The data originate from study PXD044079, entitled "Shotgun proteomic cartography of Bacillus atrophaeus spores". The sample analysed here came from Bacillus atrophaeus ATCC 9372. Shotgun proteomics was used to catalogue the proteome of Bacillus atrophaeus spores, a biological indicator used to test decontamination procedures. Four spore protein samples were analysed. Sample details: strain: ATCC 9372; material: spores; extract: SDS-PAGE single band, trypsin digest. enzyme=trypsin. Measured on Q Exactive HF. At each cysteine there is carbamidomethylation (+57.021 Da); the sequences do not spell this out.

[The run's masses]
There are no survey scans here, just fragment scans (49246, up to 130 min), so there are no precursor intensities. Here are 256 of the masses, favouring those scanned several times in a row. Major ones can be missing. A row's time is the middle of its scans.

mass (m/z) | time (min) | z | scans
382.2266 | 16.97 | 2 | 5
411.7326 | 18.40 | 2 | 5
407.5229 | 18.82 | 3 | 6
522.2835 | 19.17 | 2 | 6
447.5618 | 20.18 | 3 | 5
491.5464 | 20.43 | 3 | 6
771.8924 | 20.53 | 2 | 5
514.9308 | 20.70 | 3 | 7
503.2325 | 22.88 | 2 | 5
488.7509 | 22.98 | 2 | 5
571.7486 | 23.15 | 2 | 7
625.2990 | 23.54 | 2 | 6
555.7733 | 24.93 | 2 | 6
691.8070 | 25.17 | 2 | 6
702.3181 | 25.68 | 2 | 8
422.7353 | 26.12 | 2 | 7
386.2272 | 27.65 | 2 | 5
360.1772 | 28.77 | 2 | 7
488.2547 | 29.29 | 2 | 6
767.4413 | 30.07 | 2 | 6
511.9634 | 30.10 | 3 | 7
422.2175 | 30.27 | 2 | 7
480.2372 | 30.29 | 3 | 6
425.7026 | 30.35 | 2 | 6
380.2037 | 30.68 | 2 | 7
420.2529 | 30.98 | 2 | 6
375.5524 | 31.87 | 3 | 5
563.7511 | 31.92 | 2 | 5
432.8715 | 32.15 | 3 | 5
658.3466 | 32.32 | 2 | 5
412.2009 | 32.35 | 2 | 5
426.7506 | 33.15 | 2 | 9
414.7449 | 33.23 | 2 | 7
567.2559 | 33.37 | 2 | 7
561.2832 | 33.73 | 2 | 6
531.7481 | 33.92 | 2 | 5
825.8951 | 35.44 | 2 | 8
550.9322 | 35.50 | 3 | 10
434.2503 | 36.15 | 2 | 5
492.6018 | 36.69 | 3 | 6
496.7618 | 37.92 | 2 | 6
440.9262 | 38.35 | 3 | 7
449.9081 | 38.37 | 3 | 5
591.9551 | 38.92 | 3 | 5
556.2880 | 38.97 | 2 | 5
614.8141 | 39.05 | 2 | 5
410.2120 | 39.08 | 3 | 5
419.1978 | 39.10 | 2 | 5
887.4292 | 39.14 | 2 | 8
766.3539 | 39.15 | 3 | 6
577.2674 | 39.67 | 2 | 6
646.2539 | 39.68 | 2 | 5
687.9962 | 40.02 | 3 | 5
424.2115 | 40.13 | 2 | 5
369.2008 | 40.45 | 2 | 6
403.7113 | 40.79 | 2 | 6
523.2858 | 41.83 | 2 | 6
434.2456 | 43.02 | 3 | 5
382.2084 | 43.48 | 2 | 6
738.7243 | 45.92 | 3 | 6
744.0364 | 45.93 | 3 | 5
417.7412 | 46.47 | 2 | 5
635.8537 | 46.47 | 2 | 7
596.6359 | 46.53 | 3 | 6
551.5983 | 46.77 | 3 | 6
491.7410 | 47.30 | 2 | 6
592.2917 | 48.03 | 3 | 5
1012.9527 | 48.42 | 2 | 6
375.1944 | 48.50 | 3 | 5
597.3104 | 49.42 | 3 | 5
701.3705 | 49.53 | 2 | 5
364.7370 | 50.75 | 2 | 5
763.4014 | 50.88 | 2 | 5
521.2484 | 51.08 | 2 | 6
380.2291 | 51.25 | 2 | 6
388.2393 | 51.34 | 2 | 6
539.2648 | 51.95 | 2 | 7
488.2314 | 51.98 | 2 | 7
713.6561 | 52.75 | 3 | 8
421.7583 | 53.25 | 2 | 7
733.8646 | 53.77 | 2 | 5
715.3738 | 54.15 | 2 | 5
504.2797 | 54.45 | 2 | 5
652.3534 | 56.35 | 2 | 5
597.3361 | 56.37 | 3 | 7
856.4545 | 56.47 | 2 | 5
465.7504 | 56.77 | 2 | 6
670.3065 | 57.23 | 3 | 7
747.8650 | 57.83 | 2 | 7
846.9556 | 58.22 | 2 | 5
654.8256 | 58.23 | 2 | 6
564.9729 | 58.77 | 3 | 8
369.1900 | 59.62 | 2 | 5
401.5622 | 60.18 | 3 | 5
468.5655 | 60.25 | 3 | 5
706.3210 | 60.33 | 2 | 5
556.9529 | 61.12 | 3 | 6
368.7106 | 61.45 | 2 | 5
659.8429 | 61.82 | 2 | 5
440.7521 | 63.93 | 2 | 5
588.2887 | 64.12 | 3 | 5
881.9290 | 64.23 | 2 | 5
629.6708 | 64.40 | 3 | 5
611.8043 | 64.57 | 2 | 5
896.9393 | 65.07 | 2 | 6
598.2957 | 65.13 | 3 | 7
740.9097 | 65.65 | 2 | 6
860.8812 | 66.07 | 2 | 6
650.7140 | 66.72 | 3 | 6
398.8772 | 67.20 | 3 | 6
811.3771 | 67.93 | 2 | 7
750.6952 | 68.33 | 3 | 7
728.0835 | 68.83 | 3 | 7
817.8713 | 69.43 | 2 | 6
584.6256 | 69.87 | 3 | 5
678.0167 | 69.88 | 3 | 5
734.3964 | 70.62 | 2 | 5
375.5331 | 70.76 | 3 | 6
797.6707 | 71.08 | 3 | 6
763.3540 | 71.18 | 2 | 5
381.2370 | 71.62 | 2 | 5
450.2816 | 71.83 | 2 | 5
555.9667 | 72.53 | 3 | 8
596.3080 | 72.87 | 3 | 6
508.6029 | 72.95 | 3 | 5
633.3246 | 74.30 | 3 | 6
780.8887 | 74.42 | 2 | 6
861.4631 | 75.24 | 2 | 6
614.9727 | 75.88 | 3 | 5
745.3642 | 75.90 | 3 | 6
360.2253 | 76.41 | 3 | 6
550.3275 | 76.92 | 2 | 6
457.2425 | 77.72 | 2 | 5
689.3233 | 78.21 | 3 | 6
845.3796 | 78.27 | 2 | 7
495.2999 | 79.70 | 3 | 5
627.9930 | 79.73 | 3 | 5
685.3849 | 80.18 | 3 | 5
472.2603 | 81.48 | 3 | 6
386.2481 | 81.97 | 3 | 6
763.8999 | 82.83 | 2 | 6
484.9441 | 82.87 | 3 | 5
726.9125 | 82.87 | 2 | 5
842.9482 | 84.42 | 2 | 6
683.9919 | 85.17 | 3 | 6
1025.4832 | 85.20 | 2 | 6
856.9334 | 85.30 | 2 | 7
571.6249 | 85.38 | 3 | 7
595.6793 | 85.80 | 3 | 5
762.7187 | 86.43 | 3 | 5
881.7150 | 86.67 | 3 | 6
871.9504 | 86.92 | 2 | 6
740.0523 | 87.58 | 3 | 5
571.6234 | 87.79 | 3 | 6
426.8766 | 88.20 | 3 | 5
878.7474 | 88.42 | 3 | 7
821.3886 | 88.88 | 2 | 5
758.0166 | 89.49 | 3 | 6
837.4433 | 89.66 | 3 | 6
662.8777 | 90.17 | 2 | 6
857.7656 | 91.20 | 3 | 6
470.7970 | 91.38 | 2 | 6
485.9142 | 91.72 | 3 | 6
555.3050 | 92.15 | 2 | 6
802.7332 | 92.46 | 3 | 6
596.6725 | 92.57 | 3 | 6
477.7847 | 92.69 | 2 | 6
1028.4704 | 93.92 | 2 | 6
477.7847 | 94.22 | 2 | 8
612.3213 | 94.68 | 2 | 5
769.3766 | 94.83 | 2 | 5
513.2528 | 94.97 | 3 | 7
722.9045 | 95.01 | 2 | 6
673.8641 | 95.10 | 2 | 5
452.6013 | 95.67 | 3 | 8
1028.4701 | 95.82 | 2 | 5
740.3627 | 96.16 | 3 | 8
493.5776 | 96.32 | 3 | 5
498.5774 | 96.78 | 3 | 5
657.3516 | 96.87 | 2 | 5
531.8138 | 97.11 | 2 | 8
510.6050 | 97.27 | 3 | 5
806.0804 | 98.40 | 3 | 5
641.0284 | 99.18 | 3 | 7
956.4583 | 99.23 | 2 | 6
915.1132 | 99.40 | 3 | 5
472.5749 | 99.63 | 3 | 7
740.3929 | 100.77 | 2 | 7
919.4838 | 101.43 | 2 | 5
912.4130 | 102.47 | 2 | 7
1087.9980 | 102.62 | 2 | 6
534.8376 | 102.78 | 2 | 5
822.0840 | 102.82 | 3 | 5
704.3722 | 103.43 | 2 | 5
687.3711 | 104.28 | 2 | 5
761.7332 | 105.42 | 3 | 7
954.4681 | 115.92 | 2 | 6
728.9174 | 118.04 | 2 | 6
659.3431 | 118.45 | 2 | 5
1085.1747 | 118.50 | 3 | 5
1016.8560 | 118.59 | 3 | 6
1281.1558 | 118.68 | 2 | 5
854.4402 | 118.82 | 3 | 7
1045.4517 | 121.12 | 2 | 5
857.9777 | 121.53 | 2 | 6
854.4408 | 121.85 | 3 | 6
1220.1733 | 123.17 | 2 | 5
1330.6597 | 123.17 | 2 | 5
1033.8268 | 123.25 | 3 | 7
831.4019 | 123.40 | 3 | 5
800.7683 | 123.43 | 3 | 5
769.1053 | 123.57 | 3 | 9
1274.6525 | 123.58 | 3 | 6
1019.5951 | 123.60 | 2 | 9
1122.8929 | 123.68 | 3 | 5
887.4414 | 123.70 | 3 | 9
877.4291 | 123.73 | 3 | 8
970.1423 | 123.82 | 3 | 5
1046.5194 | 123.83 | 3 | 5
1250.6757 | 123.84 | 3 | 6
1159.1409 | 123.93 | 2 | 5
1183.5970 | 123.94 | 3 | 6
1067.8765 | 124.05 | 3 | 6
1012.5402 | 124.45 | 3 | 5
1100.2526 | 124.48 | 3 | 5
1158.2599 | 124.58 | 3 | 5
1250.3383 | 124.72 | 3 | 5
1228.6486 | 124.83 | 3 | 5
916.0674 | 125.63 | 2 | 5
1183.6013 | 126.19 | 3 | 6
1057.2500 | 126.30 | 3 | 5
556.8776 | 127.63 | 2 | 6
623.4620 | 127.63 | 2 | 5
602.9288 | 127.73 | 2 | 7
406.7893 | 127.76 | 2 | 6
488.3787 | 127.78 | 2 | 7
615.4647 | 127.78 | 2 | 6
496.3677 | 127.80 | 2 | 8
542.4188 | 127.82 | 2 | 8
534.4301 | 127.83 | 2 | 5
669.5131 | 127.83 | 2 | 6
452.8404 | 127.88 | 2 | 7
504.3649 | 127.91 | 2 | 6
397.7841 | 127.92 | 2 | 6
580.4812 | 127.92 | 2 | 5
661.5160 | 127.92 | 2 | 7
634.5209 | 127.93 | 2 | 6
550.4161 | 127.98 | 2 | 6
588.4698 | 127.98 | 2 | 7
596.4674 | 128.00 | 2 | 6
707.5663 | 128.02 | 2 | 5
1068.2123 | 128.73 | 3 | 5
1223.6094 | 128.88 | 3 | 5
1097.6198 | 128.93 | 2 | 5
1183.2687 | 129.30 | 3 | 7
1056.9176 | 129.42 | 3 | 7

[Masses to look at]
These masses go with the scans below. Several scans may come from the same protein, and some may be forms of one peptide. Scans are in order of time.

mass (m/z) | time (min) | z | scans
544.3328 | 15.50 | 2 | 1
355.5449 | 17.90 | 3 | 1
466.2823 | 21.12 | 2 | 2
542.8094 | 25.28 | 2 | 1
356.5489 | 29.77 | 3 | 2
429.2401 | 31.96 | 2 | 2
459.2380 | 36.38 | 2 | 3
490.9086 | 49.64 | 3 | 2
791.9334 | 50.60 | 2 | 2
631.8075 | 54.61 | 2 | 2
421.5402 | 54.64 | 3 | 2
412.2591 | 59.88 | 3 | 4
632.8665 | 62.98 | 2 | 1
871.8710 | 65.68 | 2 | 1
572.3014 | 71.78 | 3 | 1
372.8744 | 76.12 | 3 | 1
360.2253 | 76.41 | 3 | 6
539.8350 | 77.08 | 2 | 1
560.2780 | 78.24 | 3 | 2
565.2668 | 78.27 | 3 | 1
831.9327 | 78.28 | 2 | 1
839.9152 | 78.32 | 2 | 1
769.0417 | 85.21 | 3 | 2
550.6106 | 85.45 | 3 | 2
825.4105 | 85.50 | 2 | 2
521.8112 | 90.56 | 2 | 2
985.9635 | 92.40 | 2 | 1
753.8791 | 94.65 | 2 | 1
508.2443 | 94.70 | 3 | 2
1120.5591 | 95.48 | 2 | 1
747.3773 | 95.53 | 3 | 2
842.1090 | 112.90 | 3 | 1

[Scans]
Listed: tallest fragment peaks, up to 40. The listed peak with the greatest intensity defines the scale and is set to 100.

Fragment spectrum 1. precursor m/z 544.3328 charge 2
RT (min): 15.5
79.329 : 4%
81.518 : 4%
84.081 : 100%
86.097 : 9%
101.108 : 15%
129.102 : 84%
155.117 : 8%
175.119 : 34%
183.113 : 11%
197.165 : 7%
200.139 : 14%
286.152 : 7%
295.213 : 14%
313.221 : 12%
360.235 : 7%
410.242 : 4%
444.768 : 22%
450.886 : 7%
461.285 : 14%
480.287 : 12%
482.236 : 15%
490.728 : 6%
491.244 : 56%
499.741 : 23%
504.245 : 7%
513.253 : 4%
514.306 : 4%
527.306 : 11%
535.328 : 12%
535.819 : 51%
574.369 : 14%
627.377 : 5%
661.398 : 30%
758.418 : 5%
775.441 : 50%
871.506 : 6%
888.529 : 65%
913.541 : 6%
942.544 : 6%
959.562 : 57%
Peak labels: y1 +R (175.119), y3 +GK (360.235), y4 +T (461.285), y5 +L (574.369), y6 +S (661.398), y7 +N (775.441), y8 +L (888.529), y8^2+ (444.768), y9 +A (959.562), y9^2+ (480.287), b2 +KA (200.139), b3 +L (313.221), b5 +NS (514.306), b6 +L (627.377), b9 +TGK (913.541), y7-NH3 (758.418), y8-NH3 (871.506), y9-NH3 (942.544), b2-NH3 (183.113), b3-H2O (295.213), b4-NH3 (410.242), a1 (101.108), precursor-H2O^2+ (535.328), precursor-NH3^2+ (535.819), immonium K-NH3 (84.081), immonium L/I (86.097)
Call: KALNSLTGKR
P(correct): 0.99
From: Small ribosomal subunit protein uS3 (rpsC, A0ABM5M3U0)

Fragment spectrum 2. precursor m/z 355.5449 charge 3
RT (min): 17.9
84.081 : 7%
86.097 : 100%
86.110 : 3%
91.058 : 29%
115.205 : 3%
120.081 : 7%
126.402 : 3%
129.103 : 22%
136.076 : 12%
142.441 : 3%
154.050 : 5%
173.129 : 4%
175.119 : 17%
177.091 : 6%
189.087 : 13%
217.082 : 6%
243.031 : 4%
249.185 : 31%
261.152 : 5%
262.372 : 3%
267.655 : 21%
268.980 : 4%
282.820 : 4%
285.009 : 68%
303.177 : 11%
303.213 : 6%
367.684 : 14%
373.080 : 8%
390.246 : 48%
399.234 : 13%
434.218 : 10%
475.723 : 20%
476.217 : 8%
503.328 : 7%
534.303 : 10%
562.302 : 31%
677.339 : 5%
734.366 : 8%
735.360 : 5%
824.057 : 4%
Peak labels: y1 +R (175.119), y2 +K (303.213), y3 +S (390.246), y4 +I (503.328), b3 +IRE (399.234), b4 +Y (562.302), a4 (534.303), immonium K-NH3 (84.081), immonium L/I (86.097), immonium Y (136.076)
Call: IREYISKR
P(correct): 0.99
From: Small ribosomal subunit protein uS3 (rpsC, A0ABM5M3U0)
Likely interfering peptide: ISEGDKMAGR (3+, m/z 355.18): y3 (303.177), y4 (434.218), y6 (677.339), y7 (734.366)

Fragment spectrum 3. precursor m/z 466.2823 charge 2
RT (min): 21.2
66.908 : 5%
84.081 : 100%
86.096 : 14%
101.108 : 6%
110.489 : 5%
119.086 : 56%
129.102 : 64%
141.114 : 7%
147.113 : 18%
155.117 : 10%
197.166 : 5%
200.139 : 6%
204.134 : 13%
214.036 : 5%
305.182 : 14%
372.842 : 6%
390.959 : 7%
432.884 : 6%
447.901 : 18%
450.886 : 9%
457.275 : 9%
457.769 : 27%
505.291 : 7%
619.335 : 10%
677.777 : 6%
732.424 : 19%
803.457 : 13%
Relative to scan 1, the neutral mass is about 156.10 Da lighter. The peaks in common include that scan's b2. Shifted by that mass: scan 1's y3 to 204.134 (y2 here), y4 to 305.182 (y3 here), y6 to 505.291 (y5 here), y7 to 619.335 (y6 here), y8 to 732.424 (y7 here).
Peak labels: y1 +K (147.113), y2 +G (204.134), y3 +T (305.182), y5 +SL (505.291), y6 +N (619.335), y7 +L (732.424), y8 +A (803.457), b2 +KA (200.139), y1-H2O (129.102), a1 (101.108), precursor-H2O^2+ (457.275), precursor-NH3^2+ (457.769), immonium K-NH3 (84.081), immonium L/I (86.096)
Call: KALNSLTGK
P(correct): 0.99
From: Small ribosomal subunit protein uS3 (rpsC, A0ABM5M3U0)

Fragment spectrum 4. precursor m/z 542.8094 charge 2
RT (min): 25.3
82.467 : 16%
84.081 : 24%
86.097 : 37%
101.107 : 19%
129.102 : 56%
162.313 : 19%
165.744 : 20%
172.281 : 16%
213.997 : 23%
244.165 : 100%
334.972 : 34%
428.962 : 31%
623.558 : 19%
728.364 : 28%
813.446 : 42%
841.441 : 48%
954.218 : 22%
Peak labels: y2 +PK (244.165), b7 (728.364), b8 +I (841.441), y1-H2O (129.102), immonium K-NH3 (84.081), immonium L/I (86.097), immonium K (101.107)
Call: ARVGENTIPK
P(correct): 0.60
From: Cytochrome c oxidase subunit 2 (BATR1942_05220, A0ABM5LVZ4), if the peptide is right

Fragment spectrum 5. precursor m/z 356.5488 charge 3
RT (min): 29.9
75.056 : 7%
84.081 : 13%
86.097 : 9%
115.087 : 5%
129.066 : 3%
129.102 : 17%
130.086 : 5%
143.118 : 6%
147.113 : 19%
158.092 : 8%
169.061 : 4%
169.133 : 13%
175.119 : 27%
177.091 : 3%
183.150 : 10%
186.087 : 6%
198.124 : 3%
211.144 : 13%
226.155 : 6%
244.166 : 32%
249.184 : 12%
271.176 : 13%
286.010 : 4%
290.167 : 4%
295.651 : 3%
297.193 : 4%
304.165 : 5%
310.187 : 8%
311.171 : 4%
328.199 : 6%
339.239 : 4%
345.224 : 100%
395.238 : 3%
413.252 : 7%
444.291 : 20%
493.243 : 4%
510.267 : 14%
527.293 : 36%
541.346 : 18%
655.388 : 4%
Peak labels: y1 +R (175.119), y3 +GL (345.224), y4 +V (444.291), y5 +P (541.346), y5^2+ (271.176), y6 +N (655.388), y6^2+ (328.199), b2 +GQ (186.087), b4 +KV (413.252), b5 +N (527.293), b2-NH3 (169.061), b4-H2O (395.238), b4-H2O^2+ (198.124), b5-NH3 (510.267), b6-NH3^2+ (304.165), a2 (158.092), internal VNP (311.171), immonium K-NH3 (84.081), immonium L/I (86.097)
Call: GQKVNPVGLR
P(correct): 0.99
From: Small ribosomal subunit protein uS3 (rpsC, A0ABM5M3U0)

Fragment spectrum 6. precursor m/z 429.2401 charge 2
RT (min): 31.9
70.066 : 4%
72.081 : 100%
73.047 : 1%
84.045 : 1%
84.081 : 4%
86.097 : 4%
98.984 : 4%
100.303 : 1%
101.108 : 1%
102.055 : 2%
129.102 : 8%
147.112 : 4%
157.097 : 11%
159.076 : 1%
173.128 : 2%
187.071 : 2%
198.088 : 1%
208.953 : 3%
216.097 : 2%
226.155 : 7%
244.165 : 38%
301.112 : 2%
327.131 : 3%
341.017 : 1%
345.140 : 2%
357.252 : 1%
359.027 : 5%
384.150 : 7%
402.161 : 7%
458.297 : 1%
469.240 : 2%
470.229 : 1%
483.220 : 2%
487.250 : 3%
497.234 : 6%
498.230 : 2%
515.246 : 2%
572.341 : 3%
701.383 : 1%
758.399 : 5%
Peak labels: y1 +K (147.112), y2 +P (244.165), y3 +I (357.252), y4 +T (458.297), y5 +N (572.341), y6 +E (701.383), y7 +G (758.399), b2 +VG (157.097), y2-H2O (226.155), b5-H2O (483.220), a2 (129.102), internal GE-CO (159.076), internal GE (187.071), internal NT-H2O (198.088), internal NT (216.097), internal GEN (301.112), internal ENT-H2O (327.131), internal ENT (345.140), internal GENT (402.161), immonium P (70.066), immonium V (72.081), immonium E-H2O (84.045), immonium K-NH3 (84.081), immonium L/I (86.097), immonium K (101.108), immonium E (102.055)
Call: VGENTIPK
P(correct): 0.99
From: Cytochrome c oxidase subunit 2 (BATR1942_05220, A0ABM5LVZ4)

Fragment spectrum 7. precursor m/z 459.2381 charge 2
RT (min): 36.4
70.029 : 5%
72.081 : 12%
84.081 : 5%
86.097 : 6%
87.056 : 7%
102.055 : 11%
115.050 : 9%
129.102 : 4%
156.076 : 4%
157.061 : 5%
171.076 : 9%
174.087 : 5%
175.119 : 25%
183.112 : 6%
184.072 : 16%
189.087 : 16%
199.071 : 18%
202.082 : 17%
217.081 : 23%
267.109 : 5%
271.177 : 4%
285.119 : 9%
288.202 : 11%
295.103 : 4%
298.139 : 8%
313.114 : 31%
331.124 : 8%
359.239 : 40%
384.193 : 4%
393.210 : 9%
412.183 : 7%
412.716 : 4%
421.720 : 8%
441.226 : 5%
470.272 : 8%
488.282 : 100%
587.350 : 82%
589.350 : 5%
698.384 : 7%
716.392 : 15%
Peak labels: y1 +R (175.119), y2 +L (288.202), y3 +A (359.239), y4 +E (488.282), y5 +V (587.350), y6 +E (716.392), b2 +GG (115.050), b3 +S (202.082), b4 +E (331.124), y2-NH3 (271.177), y4-H2O (470.272), y6-H2O (698.384), y7-H2O^2+ (393.210), y8-H2O^2+ (421.720), b3-H2O (184.072), b4-H2O (313.114), b5-H2O (412.183), a2 (87.056), a3 (174.087), internal SE-CO (189.087), internal SE-H2O (199.071), internal SE (217.081), immonium V (72.081), immonium L/I (86.097), immonium E (102.055)
Call: GGSEVEALR
P(correct): 0.99
From: Small ribosomal subunit protein uS3 (rpsC, A0ABM5M3U0)

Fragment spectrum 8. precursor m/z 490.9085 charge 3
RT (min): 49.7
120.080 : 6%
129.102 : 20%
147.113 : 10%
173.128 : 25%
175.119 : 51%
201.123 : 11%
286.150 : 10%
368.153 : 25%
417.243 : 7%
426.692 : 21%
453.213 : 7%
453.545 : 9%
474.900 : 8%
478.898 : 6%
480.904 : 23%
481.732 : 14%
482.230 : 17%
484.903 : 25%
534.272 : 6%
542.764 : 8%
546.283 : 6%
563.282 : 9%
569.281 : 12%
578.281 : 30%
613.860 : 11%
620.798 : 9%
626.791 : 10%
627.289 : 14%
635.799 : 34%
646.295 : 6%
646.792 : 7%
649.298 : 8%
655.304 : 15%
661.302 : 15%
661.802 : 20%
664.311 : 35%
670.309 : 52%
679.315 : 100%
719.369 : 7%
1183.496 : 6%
Peak labels: y1 +R (175.119), y3 +IE (417.243), y9^2+ (542.764), y10^2+ +A (578.281), y11^2+ +D (635.799), y12^2+ +S (679.315), y12^3+ (453.213), b2 +LS (201.123), y2-H2O (286.150), y10-H2O^2+ (569.281), y11-H2O^2+ (626.791), y11-NH3^2+ (627.289), y12-H2O^2+ (670.309), a2 (173.128), precursor-H2O^3+ (484.903), y12^3+ iso1 (453.545)
Call: LSDASVSKVEIER, carrying a calcium ion in place of two protons (+37.947 Da) at an undetermined site
P(correct): 0.90
From: Small ribosomal subunit protein uS3 (rpsC, A0ABM5M3U0)

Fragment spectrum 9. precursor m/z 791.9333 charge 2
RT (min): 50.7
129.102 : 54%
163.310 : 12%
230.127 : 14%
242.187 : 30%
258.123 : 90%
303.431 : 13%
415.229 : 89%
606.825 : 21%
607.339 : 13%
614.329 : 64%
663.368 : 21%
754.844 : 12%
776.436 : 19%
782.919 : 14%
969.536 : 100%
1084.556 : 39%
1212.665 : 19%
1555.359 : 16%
Peak labels: y4 (415.229), y9 (969.536), y10 +D (1084.556), y11 +K (1212.665), y11^2+ (606.825), y12^2+ +L (663.368), b2 +AW (258.123), b5 +LKD (614.329), y1-H2O (129.102), a2 (230.127), precursor-H2O^2+ (782.919), internal LK (242.187)
Call: AWLKDPESIKPGNK
P(correct): 0.90
From: Cytochrome c oxidase subunit 2 (BATR1942_05220, A0ABM5LVZ4)

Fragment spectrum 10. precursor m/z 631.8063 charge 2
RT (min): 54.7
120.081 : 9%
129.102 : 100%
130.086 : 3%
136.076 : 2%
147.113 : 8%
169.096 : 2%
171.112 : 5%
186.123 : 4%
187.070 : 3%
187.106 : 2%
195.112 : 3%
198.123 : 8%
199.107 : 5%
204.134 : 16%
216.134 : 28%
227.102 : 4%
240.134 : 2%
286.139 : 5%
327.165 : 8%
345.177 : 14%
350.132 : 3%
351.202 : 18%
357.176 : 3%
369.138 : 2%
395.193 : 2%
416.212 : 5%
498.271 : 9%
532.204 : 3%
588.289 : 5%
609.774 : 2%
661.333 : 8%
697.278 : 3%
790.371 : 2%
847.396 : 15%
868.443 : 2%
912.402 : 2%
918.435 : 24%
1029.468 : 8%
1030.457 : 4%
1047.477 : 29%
Peak labels: y1 +K (147.113), y2 +G (204.134), y3 +F (351.202), y4 +F (498.271), y5 +Y (661.333), y6 +E (790.371), y7 +G (847.396), y8 +A (918.435), y9 +E (1047.477), y10^2+ +K (588.289), b2 +SK (216.134), b3 +E (345.177), b4 +A (416.212), b8 (912.402), y1-H2O (129.102), y1-NH3 (130.086), y2-H2O (186.123), y2-NH3 (187.106), y9-H2O (1029.468), y9-NH3 (1030.457), b2-H2O (198.123), b2-NH3 (199.107), b3-H2O (327.165), internal GE (187.070), internal GEY (350.132), immonium F (120.081), immonium Y (136.076)
Call: SKEAGEYFFGK
P(correct): 0.99
From: Cytochrome c oxidase subunit 2 (BATR1942_05220, A0ABM5LVZ4)

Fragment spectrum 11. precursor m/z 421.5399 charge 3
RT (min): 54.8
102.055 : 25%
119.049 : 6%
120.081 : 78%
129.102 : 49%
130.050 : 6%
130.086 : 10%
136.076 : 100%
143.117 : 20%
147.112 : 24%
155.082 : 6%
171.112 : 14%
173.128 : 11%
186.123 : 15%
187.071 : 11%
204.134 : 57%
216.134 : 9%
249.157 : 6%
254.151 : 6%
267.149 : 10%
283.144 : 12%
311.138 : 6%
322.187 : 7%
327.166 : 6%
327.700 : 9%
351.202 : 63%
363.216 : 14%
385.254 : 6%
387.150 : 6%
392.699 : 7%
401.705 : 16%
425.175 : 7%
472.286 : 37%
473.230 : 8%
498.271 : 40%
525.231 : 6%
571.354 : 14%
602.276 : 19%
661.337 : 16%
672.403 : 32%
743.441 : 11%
The same neutral mass as scan 10, at another charge and at about the same time. Recurring here: that scan's b2, y1, y2, y3, y4 and y5.
Peak labels: y1 +K (147.112), y2 +G (204.134), y3 +F (351.202), y4 +F (498.271), y5 +Y (661.337), b2 +SK (216.134), b5 +EAG (473.230), b6 +E (602.276), y1-H2O (129.102), y1-NH3 (130.086), y2-H2O (186.123), b3-H2O (327.166), internal GE (187.071), internal YF-CO (283.144), internal YF (311.138), internal EAGE (387.150), immonium E (102.055), immonium F (120.081), immonium Y (136.076)
Call: SKEAGEYFFGK
P(correct): 0.99
From: Cytochrome c oxidase subunit 2 (BATR1942_05220, A0ABM5LVZ4)

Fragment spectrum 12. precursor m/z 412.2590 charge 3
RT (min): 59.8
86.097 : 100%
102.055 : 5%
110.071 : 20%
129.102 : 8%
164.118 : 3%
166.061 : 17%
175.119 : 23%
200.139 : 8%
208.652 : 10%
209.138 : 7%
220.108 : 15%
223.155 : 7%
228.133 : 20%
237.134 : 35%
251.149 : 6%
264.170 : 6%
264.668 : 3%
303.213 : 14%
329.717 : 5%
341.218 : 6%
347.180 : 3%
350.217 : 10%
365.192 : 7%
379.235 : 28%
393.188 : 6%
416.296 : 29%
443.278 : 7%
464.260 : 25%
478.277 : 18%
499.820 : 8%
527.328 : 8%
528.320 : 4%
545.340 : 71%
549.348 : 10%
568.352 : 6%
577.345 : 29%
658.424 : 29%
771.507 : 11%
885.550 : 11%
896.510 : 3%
Peak labels: y1 +R (175.119), y2 +K (303.213), y3 +I (416.296), y3^2+ (208.652), y4 +E (545.340), y5 +L (658.424), y5^2+ (329.717), y6 +I (771.507), y7 +N (885.550), y7^2+ (443.278), y8^2+ +I (499.820), y9^2+ +H (568.352), y9^3+ (379.235), b2 +VH (237.134), b3 +I (350.217), b4 +N (464.260), b5 +I (577.345), y3-NH3^2+ (200.139), y4-H2O (527.328), y4-H2O^2+ (264.170), a2 (209.138), a5 (549.348), internal HI-CO (223.155), internal IN (228.133), internal HI (251.149), internal INI (341.218), internal HIN (365.192), internal HINI (478.277), immonium L/I (86.097), immonium E (102.055), immonium H (110.071)
Call: VHINILEIKR
P(correct): 0.99
From: Small ribosomal subunit protein uS3 (rpsC, A0ABM5M3U0)

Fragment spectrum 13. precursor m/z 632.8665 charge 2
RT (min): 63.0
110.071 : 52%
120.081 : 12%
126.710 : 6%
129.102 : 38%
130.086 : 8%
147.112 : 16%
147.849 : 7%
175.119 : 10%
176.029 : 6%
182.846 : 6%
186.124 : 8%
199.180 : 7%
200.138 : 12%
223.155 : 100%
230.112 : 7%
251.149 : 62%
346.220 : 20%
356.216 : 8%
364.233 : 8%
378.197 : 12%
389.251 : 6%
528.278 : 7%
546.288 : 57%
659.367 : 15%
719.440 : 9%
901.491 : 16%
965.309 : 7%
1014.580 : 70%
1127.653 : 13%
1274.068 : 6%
Peak labels: y1 +K (147.112), y4 +SSG (378.197), y6 +PA (546.288), y7 +L (659.367), y9 +EI (901.491), y10 +I (1014.580), y11 +I (1127.653), b2 +HI (251.149), b3 +I (364.233), b6 +EIL (719.440), y1-H2O (129.102), y1-NH3 (130.086), y2-H2O (186.124), y6-H2O (528.278), b3-H2O (346.220), a2 (223.155), internal IIE (356.216), immonium H (110.071)
Call: HIIEILPASSGK
P(correct): 0.99
From: Hydrolase (BATR1942_15815, A0ABM5M208)

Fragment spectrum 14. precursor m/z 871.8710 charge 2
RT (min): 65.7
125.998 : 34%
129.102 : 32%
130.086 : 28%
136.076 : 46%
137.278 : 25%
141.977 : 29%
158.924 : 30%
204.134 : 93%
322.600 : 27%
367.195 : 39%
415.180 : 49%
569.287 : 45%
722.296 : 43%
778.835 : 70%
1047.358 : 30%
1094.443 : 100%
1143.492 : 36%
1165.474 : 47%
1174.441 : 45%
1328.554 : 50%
Peak labels: y2 +GK (204.134), y3 +Y (367.195), y5 +TT (569.287), y10 (1094.443), y11 +A (1165.474), y12 +Y (1328.554), y13^2+ +D (722.296), y14^2+ +I (778.835), b4 (415.180), b11 (1174.441), y1-H2O (129.102), y1-NH3 (130.086), immonium Y (136.076)
Call: ADIDYATSEADTTYGK, carrying a sodium ion in place of a proton (+21.982 Da) at an undetermined site
P(correct): 0.40
From: Small ribosomal subunit protein uS3 (rpsC, A0ABM5M3U0), if the peptide is right

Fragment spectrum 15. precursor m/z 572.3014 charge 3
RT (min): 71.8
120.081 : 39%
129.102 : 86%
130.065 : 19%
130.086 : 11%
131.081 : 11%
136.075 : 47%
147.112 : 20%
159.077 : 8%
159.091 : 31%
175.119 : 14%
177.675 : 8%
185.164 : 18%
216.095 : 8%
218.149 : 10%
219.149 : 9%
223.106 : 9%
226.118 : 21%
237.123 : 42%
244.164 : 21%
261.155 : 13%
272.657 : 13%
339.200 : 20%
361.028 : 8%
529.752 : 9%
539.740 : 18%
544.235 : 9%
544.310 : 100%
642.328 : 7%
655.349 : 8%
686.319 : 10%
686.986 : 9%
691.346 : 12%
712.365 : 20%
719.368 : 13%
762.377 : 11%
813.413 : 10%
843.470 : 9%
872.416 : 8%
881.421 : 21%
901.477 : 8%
Peak labels: y1 +K (147.112), y3 +GG (261.155), y3^2+ (131.081), y6 +PSV (544.310), y6^2+ (272.657), y8 +WI (843.470), b2 +AS (159.077), b8 (872.416), b9^2+ +W (529.752), y1-H2O (129.102), y1-NH3 (130.086), b13-NH3^2+ (719.368), immonium F (120.081), immonium W (159.091)
Call: ASDVKHSFWIPSVGGK
P(correct): 0.90
From: Cytochrome c oxidase subunit 2 (BATR1942_05220, A0ABM5LVZ4)

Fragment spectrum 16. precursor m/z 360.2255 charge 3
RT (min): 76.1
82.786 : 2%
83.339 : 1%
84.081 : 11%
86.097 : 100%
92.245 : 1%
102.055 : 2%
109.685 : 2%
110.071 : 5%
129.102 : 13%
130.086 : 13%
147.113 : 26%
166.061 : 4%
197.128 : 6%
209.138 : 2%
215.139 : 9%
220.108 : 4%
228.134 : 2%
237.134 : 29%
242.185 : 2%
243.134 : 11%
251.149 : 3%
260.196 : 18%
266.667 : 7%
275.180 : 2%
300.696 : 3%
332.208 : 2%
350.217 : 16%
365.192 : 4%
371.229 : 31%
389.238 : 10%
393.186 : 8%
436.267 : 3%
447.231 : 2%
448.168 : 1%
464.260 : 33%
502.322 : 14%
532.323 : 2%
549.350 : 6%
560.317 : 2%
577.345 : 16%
Compared with scan 12, the neutral mass is about 156.10 Da lighter. Shared peaks include scan 12's b2, b3, b4 and b5. Shifted by that mass: scan 12's y2 to 147.113 (y1 here), y3 to 260.196 (y2 here), y4 to 389.238 (y3 here), y5 to 502.322 (y4 here).
Peak labels: y1 +K (147.113), y2 +I (260.196), y3 +E (389.238), y4 +L (502.322), b2 +VH (237.134), b3 +I (350.217), b4 +N (464.260), b5 +I (577.345), y1-H2O (129.102), y1-NH3 (130.086), y2-H2O (242.185), y3-H2O (371.229), b3-H2O (332.208), b4-NH3 (447.231), b5-NH3 (560.317), a2 (209.138), a4 (436.267), a5 (549.350), internal LE-CO (215.139), internal IN (228.134), internal LE (243.134), internal HI (251.149), internal HIN (365.192), immonium K-NH3 (84.081), immonium L/I (86.097), immonium E (102.055), immonium H (110.071)
Call: VHINILEIK
P(correct): 0.99
From: Small ribosomal subunit protein uS3 (rpsC, A0ABM5M3U0)

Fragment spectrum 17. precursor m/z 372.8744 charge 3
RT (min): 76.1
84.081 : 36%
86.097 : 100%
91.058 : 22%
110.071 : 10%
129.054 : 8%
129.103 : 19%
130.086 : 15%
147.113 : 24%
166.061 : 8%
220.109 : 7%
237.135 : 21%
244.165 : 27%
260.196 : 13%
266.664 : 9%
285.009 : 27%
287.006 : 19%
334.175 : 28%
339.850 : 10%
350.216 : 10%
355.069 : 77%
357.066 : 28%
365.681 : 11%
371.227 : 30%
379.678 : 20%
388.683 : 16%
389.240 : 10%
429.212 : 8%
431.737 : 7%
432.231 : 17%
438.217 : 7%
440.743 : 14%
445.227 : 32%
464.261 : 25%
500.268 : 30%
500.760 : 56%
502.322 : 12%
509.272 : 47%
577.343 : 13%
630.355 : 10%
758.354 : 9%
Against scan 16, this peptide measures about 37.95 Da heavier. The peaks in common include scan 16's b2, b3, b4, b5, y1 and y2.
Peak labels: y1 +K (147.113), y2 +I (260.196), y7^2+ (440.743), y8^2+ +H (509.272), y8^3+ (339.850), b2 +VH (237.135), b3 +I (350.216), b4 +N (464.261), b5 +I (577.343), b7^2+ +LE[Cation:Ca] (429.212), y1-H2O (129.103), y1-NH3 (130.086), y7-H2O^2+ (431.737), y7-NH3^2+ (432.231), y8-H2O^2+ (500.268), y8-NH3^2+ (500.760), immonium K-NH3 (84.081), immonium L/I (86.097), immonium H (110.071)
Call: VHINILEIK with a calcium ion in place of two protons (+37.947 Da); the site is not settled
P(correct): 0.90
From: Small ribosomal subunit protein uS3 (rpsC, A0ABM5M3U0)

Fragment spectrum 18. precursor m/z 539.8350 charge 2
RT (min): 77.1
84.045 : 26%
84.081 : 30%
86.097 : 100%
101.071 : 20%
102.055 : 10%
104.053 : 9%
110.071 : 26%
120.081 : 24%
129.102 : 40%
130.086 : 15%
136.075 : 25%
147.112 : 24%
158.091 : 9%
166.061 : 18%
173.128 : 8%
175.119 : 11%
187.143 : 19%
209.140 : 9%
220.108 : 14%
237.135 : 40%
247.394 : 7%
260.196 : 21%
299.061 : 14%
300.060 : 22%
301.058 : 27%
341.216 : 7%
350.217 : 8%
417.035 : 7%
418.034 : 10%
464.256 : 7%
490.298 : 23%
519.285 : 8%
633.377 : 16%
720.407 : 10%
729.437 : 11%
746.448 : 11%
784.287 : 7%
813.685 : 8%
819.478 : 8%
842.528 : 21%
Same neutral mass as scan 16, at another charge. The peaks in common include that scan's b2, b3, b4, y1 and y2.
Peak labels: y1 +K (147.112), y2 +I (260.196), y6 (729.437), y7 +I (842.528), y8^2+ +H (490.298), b2 +VH (237.135), b3 +I (350.217), b4 +N (464.256), b7 +ILE (819.478), y1-H2O (129.102), y1-NH3 (130.086), a2 (209.140), internal INI (341.216), immonium E-H2O (84.045), immonium K-NH3 (84.081), immonium L/I (86.097), immonium E (102.055), immonium H (110.071)
Call: VHINILEIK
P(correct): 0.99
From: Small ribosomal subunit protein uS3 (rpsC, A0ABM5M3U0)

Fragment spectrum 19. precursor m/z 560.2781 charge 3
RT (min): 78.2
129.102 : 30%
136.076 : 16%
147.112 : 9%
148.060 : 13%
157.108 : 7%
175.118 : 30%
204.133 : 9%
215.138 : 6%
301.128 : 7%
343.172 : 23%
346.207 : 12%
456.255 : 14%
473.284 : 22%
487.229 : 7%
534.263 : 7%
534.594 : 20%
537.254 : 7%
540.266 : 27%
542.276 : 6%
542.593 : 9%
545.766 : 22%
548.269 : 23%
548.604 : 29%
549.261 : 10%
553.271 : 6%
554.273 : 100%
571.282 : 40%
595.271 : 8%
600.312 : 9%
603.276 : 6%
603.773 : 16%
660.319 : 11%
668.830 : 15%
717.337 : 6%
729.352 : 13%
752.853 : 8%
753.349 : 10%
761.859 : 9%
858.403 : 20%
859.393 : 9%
Peak labels: y1 +R (175.118), y4 +NIA (473.284), y12^2+ (668.830), y14^2+ +AD (761.859), b3 +RAD (343.172), b4 +L (456.255), b5 +D (571.282), b11^2+ (603.773), b13^2+ +NI (717.337), b14^2+ +A (752.853), y1-H2O (157.108), y10-H2O^2+ (545.766), y11-H2O^2+ (603.276), y12-NH3^2+ (660.319), b5-H2O (553.271), b7-NH3 (753.349), precursor-H2O^3+ (554.273)
Call: RADLDAQLVADNIAR + a calcium ion in place of two protons (+37.947 Da) (site open)
P(correct): 0.90
From: Small ribosomal subunit protein uS3 (rpsC, A0ABM5M3U0)

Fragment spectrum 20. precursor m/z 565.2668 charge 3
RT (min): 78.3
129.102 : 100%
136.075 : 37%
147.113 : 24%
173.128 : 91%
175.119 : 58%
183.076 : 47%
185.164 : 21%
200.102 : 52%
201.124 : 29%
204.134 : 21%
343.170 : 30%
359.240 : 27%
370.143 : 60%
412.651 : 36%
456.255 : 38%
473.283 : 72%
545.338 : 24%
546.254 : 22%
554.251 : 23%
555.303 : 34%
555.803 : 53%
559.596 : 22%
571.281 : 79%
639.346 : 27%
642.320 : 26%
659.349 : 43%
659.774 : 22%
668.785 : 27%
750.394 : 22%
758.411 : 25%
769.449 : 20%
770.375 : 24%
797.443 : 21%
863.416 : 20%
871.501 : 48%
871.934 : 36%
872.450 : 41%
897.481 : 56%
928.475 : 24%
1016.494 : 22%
Compared with scan 19, this peptide measures about 14.97 Da heavier. Recurring here: scan 19's b3, b4, y1 and y4.
Peak labels: y1 +R (175.119), y3 +IA (359.240), y4 +N (473.283), y6 +AD (659.349), y7 +V (758.411), y8 +L (871.501), b3 +RAD (343.170), b4 +L (456.255), y5-NH3 (571.281), y6-NH3 (642.320), b12-NH3^2+ (659.774), precursor-NH3^3+ (559.596)
Call: RADLDAQLVADNIAR + an iron(III) ion in place of three protons (+52.911 Da) (site open)
P(correct): 0.90
From: Small ribosomal subunit protein uS3 (rpsC, A0ABM5M3U0)

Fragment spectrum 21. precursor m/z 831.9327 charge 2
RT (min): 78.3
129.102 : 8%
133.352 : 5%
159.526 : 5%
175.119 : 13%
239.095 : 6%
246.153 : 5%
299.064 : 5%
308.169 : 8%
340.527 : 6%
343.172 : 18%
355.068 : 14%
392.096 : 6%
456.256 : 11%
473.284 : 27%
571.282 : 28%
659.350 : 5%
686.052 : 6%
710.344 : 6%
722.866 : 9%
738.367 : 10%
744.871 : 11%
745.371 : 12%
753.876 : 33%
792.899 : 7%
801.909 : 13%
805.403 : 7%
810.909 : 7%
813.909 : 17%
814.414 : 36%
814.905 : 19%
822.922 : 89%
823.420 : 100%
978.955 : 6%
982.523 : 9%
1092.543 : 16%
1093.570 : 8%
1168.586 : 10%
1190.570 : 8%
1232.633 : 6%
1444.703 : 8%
Relative to scan 19, this peptide measures about 15.96 Da lighter. Recurring here: that scan's b3, b4, b5, y1 and y4. Shifted by that mass, divided by the ion's charge: scan 19's b14^2+ to 744.871, y14^2+ to 753.876.
Peak labels: y1 +R (175.119), y2 +A (246.153), y4 +NI (473.284), y14^2+ (753.876), b3 +RAD (343.172), b4 +L (456.256), b5 +D (571.282), b9 (982.523), b11 +AD[Cation:Na] (1190.570), b14^2+ +NIA (744.871), y14-NH3^2+ (745.371), precursor-H2O^2+ (822.922), precursor-NH3^2+ (823.420)
Call: RADLDAQLVADNIAR, carrying a sodium ion in place of a proton (+21.982 Da) at an undetermined site
P(correct): 0.90
From: Small ribosomal subunit protein uS3 (rpsC, A0ABM5M3U0)

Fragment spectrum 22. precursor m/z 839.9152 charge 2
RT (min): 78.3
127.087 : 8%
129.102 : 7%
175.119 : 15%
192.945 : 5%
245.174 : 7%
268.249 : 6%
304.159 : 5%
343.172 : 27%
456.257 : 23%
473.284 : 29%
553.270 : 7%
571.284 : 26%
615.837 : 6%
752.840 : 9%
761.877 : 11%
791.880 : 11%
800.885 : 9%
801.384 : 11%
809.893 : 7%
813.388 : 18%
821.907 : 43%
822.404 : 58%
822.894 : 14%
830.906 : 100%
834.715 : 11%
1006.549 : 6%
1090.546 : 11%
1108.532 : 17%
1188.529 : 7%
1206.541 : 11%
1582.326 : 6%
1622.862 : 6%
Peak labels: y1 +R (175.119), y4 +NIA (473.284), y10 (1108.532), b3 +RAD (343.172), b4 +L (456.257), b5 +D (571.284), b11 (1206.541), b5-H2O (553.270), b11-H2O (1188.529), precursor-H2O^2+ (830.906)
Call: RADLDAQLVADNIAR with a calcium ion in place of two protons (+37.947 Da) (unlocalised)
P(correct): 0.40
From: Small ribosomal subunit protein uS3 (rpsC, A0ABM5M3U0), if the peptide is right

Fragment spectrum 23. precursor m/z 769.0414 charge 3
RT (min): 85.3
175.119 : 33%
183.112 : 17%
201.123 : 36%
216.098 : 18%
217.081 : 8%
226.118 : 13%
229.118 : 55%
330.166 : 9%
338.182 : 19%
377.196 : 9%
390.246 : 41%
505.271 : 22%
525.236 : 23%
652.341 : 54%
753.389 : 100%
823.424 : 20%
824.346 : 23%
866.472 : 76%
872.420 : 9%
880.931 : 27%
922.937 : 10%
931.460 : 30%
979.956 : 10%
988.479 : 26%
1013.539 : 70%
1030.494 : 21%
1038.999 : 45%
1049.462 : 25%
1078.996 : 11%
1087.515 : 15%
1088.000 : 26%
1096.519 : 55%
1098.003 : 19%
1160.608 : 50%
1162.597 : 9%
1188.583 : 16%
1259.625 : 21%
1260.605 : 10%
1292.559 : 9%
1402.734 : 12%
Peak labels: y1 +R (175.119), y3 +SK (390.246), y4 +D (505.271), y5 +F (652.341), y6 +T (753.389), y6^2+ (377.196), y7 +L (866.472), y8 +F (1013.539), y9 +F (1160.608), y11 +NK (1402.734), y13^2+ +NE (823.424), y14^2+ +D (880.931), y15^2+ +T (931.460), y16^2+ +N (988.479), y17^2+ +T (1038.999), y18^2+ +D (1096.519), b2 +ID (229.118), b3 +T (330.166), b11 (1292.559), y14-NH3^2+ (872.420), y15-NH3^2+ (922.937), y16-NH3^2+ (979.956), y17-NH3^2+ (1030.494), y18-H2O^2+ (1087.515), y18-NH3^2+ (1088.000), a2 (201.123), internal TN (216.098), internal DT (217.081)
Call: IDTNTDNENKFFLTFDSKR
P(correct): 0.99
From: Cytochrome c oxidase subunit 2 (BATR1942_05220, A0ABM5LVZ4)

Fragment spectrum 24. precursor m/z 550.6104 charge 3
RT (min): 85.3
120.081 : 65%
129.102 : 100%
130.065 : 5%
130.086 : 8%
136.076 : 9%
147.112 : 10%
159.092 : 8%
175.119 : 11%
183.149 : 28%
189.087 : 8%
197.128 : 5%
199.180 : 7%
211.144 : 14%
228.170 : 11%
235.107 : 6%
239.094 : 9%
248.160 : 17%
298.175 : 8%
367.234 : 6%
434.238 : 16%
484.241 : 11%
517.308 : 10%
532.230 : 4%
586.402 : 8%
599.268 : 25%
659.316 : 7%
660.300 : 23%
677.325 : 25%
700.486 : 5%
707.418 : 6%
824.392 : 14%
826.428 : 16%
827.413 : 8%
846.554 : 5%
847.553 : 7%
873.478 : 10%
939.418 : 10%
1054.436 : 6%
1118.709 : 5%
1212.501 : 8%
Peak labels: y1 +K (147.112), y2 +T (248.160), y3 +W (434.238), y5 +QD (677.325), y6 +F (824.392), y7 +D (939.418), y8 +D (1054.436), b2 +VK (228.170), b8 (826.428), y1-H2O (129.102), y1-NH3 (130.086), y5-H2O (659.316), y5-NH3 (660.300), b2-NH3 (211.144), internal PLS (298.175), internal PLSAD (484.241), internal PLSADD (599.268), immonium F (120.081), immonium W (159.092)
Call: VKPLSADDFQDWTK
P(correct): 0.99
From: Cytochrome c oxidase subunit 2 (BATR1942_05220, A0ABM5LVZ4)

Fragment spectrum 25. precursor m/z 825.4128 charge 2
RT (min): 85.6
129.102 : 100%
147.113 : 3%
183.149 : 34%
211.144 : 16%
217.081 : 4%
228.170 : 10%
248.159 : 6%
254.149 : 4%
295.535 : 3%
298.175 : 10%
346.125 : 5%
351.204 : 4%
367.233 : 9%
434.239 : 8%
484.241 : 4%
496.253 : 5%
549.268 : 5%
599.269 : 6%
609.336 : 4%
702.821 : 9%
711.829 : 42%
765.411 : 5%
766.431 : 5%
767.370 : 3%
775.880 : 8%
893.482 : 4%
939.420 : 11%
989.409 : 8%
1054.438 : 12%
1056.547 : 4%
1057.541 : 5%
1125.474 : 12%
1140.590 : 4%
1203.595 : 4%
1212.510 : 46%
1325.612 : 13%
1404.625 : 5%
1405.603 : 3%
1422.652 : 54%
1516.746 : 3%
Same neutral mass as scan 24, in a different charge state and at about the same time. Shared peaks include scan 24's b2, y1, y2, y3, y7 and y8.
Peak labels: y1 +K (147.113), y2 +T (248.159), y3 +W (434.239), y4 +D (549.268), y7 +DFQ (939.420), y8 +D (1054.438), y9 +A (1125.474), y10 +S (1212.510), y11 +L (1325.612), y12 +P (1422.652), y12^2+ (711.829), y13^2+ +K (775.880), b2 +VK (228.170), y1-H2O (129.102), y12-H2O (1404.625), y12-NH3 (1405.603), y12-H2O^2+ (702.821), y13-NH3^2+ (767.370), b2-NH3 (211.144), internal PLS (298.175), internal PLSAD (484.241), internal PLSADD (599.269)
Call: VKPLSADDFQDWTK
P(correct): 0.99
From: Cytochrome c oxidase subunit 2 (BATR1942_05220, A0ABM5LVZ4)
Likely interfering peptide: SEEVM[Oxidation]YQGVLSYAR (2+, m/z 824.39): b2 (217.081), b3 (346.125), y4 (496.253), y5 (609.336), y8 (893.482), y9 (1056.547)

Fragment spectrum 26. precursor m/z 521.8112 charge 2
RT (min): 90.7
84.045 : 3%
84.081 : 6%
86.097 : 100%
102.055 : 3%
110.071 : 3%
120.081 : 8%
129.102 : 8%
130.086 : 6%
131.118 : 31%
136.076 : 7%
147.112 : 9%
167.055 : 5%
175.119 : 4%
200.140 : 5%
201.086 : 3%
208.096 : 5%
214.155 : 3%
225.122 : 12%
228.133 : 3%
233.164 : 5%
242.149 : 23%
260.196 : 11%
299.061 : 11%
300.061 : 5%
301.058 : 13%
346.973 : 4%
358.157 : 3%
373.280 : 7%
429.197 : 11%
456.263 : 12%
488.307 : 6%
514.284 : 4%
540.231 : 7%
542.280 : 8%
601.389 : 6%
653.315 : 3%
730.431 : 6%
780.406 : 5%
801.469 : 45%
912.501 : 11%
Peak labels: y1 +K (147.112), y2 +L (260.196), y3 +I (373.280), y4 +D (488.307), y5 +L (601.389), y6 +E (730.431), y7 +A (801.469), b2 +LQ (242.149), y1-H2O (129.102), y1-NH3 (130.086), y8-NH3 (912.501), y8-H2O^2+ (456.263), b2-NH3 (225.122), b6-NH3 (653.315), a2 (214.155), internal AE (201.086), internal ELD (358.157), internal AELD (429.197), immonium E-H2O (84.045), immonium K-NH3 (84.081), immonium L/I (86.097), immonium E (102.055)
Call: LQAELDILK
P(correct): 0.99
From: Hydrolase (BATR1942_15815, A0ABM5M208)

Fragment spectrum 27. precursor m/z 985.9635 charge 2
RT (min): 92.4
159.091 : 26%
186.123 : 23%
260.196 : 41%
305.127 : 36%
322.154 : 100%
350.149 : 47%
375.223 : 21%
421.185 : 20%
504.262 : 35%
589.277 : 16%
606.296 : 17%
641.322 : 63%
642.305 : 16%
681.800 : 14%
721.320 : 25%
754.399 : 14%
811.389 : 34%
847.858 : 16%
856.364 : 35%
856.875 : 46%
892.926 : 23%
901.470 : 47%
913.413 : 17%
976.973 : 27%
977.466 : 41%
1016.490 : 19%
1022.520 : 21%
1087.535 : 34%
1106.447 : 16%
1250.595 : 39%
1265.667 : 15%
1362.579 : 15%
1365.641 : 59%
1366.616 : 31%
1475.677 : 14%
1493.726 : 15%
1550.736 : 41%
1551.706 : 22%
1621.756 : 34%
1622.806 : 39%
Peak labels: y2 +LK (260.196), y3 +D (375.223), y4 +E (504.262), y5 +H (641.322), y6 +L (754.399), y7 +F (901.470), y8 +D (1016.490), y9 +A (1087.535), y10 +Y (1250.595), y11 +D (1365.641), y12 +K (1493.726), y13 +G (1550.736), y14 +A (1621.756), y14^2+ (811.389), y15^2+ +Y (892.926), b2 +WY (350.149), b3 +A (421.185), b5 +GK (606.296), b6 +D (721.320), b14^2+ (856.364), y12-H2O (1475.677), b5-NH3 (589.277), b14-NH3^2+ (847.858), a2 (322.154), precursor-H2O^2+ (976.973), precursor-NH3^2+ (977.466), internal GK (186.123), immonium W (159.091)
Call: WYAGKDYADFLHEDLK
P(correct): 0.99
From: Small ribosomal subunit protein uS3 (rpsC, A0ABM5M3U0)

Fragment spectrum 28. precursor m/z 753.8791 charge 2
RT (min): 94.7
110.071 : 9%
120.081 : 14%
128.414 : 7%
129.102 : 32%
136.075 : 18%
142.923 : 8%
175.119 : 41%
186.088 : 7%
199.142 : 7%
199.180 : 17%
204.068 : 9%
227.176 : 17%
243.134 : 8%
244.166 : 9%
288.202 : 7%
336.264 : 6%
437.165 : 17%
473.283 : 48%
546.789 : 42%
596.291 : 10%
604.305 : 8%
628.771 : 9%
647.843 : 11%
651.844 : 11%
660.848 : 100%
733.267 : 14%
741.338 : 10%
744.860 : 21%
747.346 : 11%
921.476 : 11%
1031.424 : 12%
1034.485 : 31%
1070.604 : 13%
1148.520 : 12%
Peak labels: none
Call: unassigned

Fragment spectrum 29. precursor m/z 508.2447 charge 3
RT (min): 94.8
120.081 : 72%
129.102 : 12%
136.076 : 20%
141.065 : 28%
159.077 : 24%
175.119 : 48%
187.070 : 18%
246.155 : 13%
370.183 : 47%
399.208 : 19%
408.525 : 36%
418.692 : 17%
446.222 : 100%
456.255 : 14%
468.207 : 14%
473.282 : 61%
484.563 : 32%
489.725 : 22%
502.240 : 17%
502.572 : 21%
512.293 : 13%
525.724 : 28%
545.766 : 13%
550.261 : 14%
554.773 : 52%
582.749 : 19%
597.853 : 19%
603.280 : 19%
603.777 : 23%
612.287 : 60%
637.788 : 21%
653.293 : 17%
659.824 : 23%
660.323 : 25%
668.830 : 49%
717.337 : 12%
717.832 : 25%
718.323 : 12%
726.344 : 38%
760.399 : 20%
Peak labels: y1 +R (175.119), y2 +A (246.155), y4 +NI (473.282), y11^2+ (612.287), y11^3+ (408.525), y12^2+ +L (668.830), y12^3+ (446.222), y13^2+ +D (726.344), y13^3+ (484.563), b2 +AD (187.070), y4-NH3 (456.255), y11-H2O^2+ (603.280), y11-NH3^2+ (603.777), y12-H2O^2+ (659.824), y12-NH3^2+ (660.323), y13-H2O^2+ (717.337), y13-NH3^2+ (717.832), a2 (159.077), precursor-H2O^3+ (502.240), precursor-NH3^3+ (502.572)
Call: ADLDAQLVADNIAR + a calcium ion in place of two protons (+37.947 Da) (site open)
P(correct): 0.40
From: Small ribosomal subunit protein uS3 (rpsC, A0ABM5M3U0), if the peptide is right

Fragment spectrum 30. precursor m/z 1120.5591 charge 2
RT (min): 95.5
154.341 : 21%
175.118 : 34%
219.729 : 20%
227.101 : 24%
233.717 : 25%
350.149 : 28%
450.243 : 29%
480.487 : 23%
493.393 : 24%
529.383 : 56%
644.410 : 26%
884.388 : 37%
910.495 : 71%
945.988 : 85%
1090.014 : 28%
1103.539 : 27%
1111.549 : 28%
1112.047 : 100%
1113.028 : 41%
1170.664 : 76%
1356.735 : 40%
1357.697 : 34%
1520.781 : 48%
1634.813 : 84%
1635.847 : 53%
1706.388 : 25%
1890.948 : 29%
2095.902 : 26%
Relative to scan 27, this peptide measures about 269.19 Da heavier. The peaks in common include that scan's b2. Shifted by that mass: scan 27's y2 to 529.383 (y4 here), y3 to 644.410 (y5 here), y5 to 910.495 (y7 here), y7 to 1170.664 (y9 here), y9 to 1356.735 (y11 here).
Peak labels: y1 +R (175.118), y4 +LKI (529.383), y5 +D (644.410), y7 +HE (910.495), y9 +FL (1170.664), y11 +AD (1356.735), y13 +DY (1634.813), y16 +AGK (1890.948), y16^2+ (945.988), b2 +WY (350.149), b7 (884.388), precursor-H2O^2+ (1111.549), precursor-NH3^2+ (1112.047)
Call: WYAGKDYADFLHEDLKIR
P(correct): 0.90
From: Small ribosomal subunit protein uS3 (rpsC, A0ABM5M3U0)

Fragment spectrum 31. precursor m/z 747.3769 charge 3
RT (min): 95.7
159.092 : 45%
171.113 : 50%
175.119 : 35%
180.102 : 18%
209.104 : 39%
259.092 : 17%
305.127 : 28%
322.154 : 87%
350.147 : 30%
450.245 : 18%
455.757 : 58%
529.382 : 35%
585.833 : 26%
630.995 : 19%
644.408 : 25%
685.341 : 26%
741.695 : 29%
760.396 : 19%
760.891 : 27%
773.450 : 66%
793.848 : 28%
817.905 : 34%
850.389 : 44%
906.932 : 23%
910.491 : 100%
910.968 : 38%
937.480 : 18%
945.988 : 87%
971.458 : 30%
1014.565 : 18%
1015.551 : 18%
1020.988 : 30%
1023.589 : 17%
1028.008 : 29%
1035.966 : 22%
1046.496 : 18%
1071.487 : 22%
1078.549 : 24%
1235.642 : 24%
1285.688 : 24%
The same neutral mass as scan 30, at another charge and at about the same time. Recurring here: scan 30's b2, y1, y4, y5 and y16^2+.
Peak labels: y1 +R (175.119), y4 +LKI (529.382), y5 +D (644.408), y6 +E (773.450), y7^2+ +H (455.757), y8 +L (1023.589), y9^2+ +F (585.833), y10 +D (1285.688), y12^2+ +YA (760.396), y13^2+ +D (817.905), y16^2+ +AGK (945.988), y16^3+ (630.995), b2 +WY (350.147), y16-NH3^2+ (937.480), a2 (322.154), precursor-NH3^3+ (741.695), immonium W (159.092), y12^2+ iso1 (760.891)
Call: WYAGKDYADFLHEDLKIR
P(correct): 0.99
From: Small ribosomal subunit protein uS3 (rpsC, A0ABM5M3U0)

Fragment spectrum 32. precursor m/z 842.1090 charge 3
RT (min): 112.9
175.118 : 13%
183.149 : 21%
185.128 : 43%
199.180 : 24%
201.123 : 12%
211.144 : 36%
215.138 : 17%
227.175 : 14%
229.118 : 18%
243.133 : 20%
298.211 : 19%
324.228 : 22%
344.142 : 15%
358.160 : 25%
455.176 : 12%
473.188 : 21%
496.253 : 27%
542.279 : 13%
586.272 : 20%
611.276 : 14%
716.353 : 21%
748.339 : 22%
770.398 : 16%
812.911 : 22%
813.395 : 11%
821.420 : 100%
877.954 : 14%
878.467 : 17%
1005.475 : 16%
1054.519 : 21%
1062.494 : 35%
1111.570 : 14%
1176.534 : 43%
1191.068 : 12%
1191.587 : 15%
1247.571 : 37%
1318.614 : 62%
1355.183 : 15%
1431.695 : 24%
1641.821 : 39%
Peak labels: y1 +R (175.118), y4 +TGY (496.253), y5 +D (611.276), y6 +H (748.339), y9 +GTV (1005.475), y10 +G (1062.494), y11 +N (1176.534), y12 +A (1247.571), y13 +A (1318.614), y14 +I (1431.695), y14^2+ (716.353), y16 +PI (1641.821), y16^2+ (821.420), y17^2+ +I (877.954), b2 +AL (185.128), b3 +L (298.211), b5 +ED (542.279), b7 +LD (770.398), y16-NH3^2+ (812.911), internal IP-CO (183.149), internal LL-CO (199.180), internal TV (201.123), internal IP (211.144), internal LE-CO (215.138), internal LL (227.175), internal DL (229.118), internal LE (243.133), internal IPI (324.228), internal DLD (344.142), internal LED (358.160), internal EDLD (473.188)
Call: ALLEDLDIPIIAANGGTVHDTGYR
P(correct): 0.99
From: Hydrolase (BATR1942_15815, A0ABM5M208)

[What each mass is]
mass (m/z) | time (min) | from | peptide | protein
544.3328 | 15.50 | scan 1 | KALNSLTGKR | rpsC
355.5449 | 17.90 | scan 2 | IREYISKR | rpsC
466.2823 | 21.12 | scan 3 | KALNSLTGK | rpsC
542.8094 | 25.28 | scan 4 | ARVGENTIPK (uncertain) | Cytochrome c oxidase subunit 2 (A0ABM5LVZ4), if the peptide is right
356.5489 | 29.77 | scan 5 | GQKVNPVGLR | rpsC
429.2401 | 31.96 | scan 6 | VGENTIPK | Cytochrome c oxidase subunit 2 (A0ABM5LVZ4)
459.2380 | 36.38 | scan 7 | GGSEVEALR | rpsC
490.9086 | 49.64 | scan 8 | LSDASVSKVEIER with a calcium ion in place of two protons (+37.947 Da) (unlocalised) | rpsC
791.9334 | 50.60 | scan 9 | AWLKDPESIKPGNK | Cytochrome c oxidase subunit 2 (A0ABM5LVZ4)
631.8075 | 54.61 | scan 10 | SKEAGEYFFGK | Cytochrome c oxidase subunit 2 (A0ABM5LVZ4)
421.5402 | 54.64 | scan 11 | SKEAGEYFFGK | Cytochrome c oxidase subunit 2 (A0ABM5LVZ4)
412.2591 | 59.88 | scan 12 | VHINILEIKR | rpsC
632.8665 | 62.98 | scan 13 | HIIEILPASSGK | Hydrolase (A0ABM5M208)
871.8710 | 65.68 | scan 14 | ADIDYATSEADTTYGK and a sodium ion in place of a proton (+21.982 Da), position not fixed by the fragments (only a guess) | rpsC, if the peptide is right
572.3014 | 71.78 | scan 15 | ASDVKHSFWIPSVGGK | Cytochrome c oxidase subunit 2 (A0ABM5LVZ4)
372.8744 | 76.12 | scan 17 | VHINILEIK, carrying a calcium ion in place of two protons (+37.947 Da) at an undetermined site | rpsC
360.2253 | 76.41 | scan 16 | VHINILEIK | rpsC
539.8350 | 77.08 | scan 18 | VHINILEIK | rpsC
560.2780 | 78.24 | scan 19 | RADLDAQLVADNIAR with a calcium ion in place of two protons (+37.947 Da); the site is not settled | rpsC
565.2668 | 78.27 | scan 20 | RADLDAQLVADNIAR with an iron(III) ion in place of three protons (+52.911 Da) (unlocalised) | rpsC
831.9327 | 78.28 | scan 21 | RADLDAQLVADNIAR + a sodium ion in place of a proton (+21.982 Da) (site open) | rpsC
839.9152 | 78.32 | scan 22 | RADLDAQLVADNIAR, carrying a calcium ion in place of two protons (+37.947 Da) at an undetermined site (only a guess) | rpsC, if the peptide is right
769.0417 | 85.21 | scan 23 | IDTNTDNENKFFLTFDSKR | Cytochrome c oxidase subunit 2 (A0ABM5LVZ4)
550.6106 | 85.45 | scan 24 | VKPLSADDFQDWTK | Cytochrome c oxidase subunit 2 (A0ABM5LVZ4)
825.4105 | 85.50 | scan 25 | VKPLSADDFQDWTK | Cytochrome c oxidase subunit 2 (A0ABM5LVZ4)
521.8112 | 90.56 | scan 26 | LQAELDILK | Hydrolase (A0ABM5M208)
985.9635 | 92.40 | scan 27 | WYAGKDYADFLHEDLK | rpsC
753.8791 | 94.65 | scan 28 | unknown | -
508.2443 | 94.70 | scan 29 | ADLDAQLVADNIAR with a calcium ion in place of two protons (+37.947 Da); the site is not settled (only a guess) | rpsC, if the peptide is right
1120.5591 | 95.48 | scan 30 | WYAGKDYADFLHEDLKIR | rpsC
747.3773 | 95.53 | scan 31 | WYAGKDYADFLHEDLKIR | rpsC
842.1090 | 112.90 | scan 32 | ALLEDLDIPIIAANGGTVHDTGYR | Hydrolase (A0ABM5M208)

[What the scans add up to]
- Scans 1, 2, 3, 5, 7, 8, 12, 16, 17, 18, 19, 20, 21, 27, 30 and 31: 11 peptides of Small ribosomal subunit protein uS3 (rpsC, A0ABM5M3U0). These scans cover residues 2-11, 22-58 and 79-121 of its 218 residues. Scans 14, 22 and 29 may belong here too.
- Scans 6, 9, 10, 11, 15, 23, 24 and 25: 6 peptides of Cytochrome c oxidase subunit 2 (BATR1942_05220, A0ABM5LVZ4). These scans cover residues 73-80, 171-216, 232-245 and 315-328 of its 356 residues. Scan 4 may belong here too.
- Scans 13, 26 and 32: 3 peptides of Hydrolase (BATR1942_15815, A0ABM5M208). These scans cover residues 50-73, 117-125 and 199-210 of its 285 residues.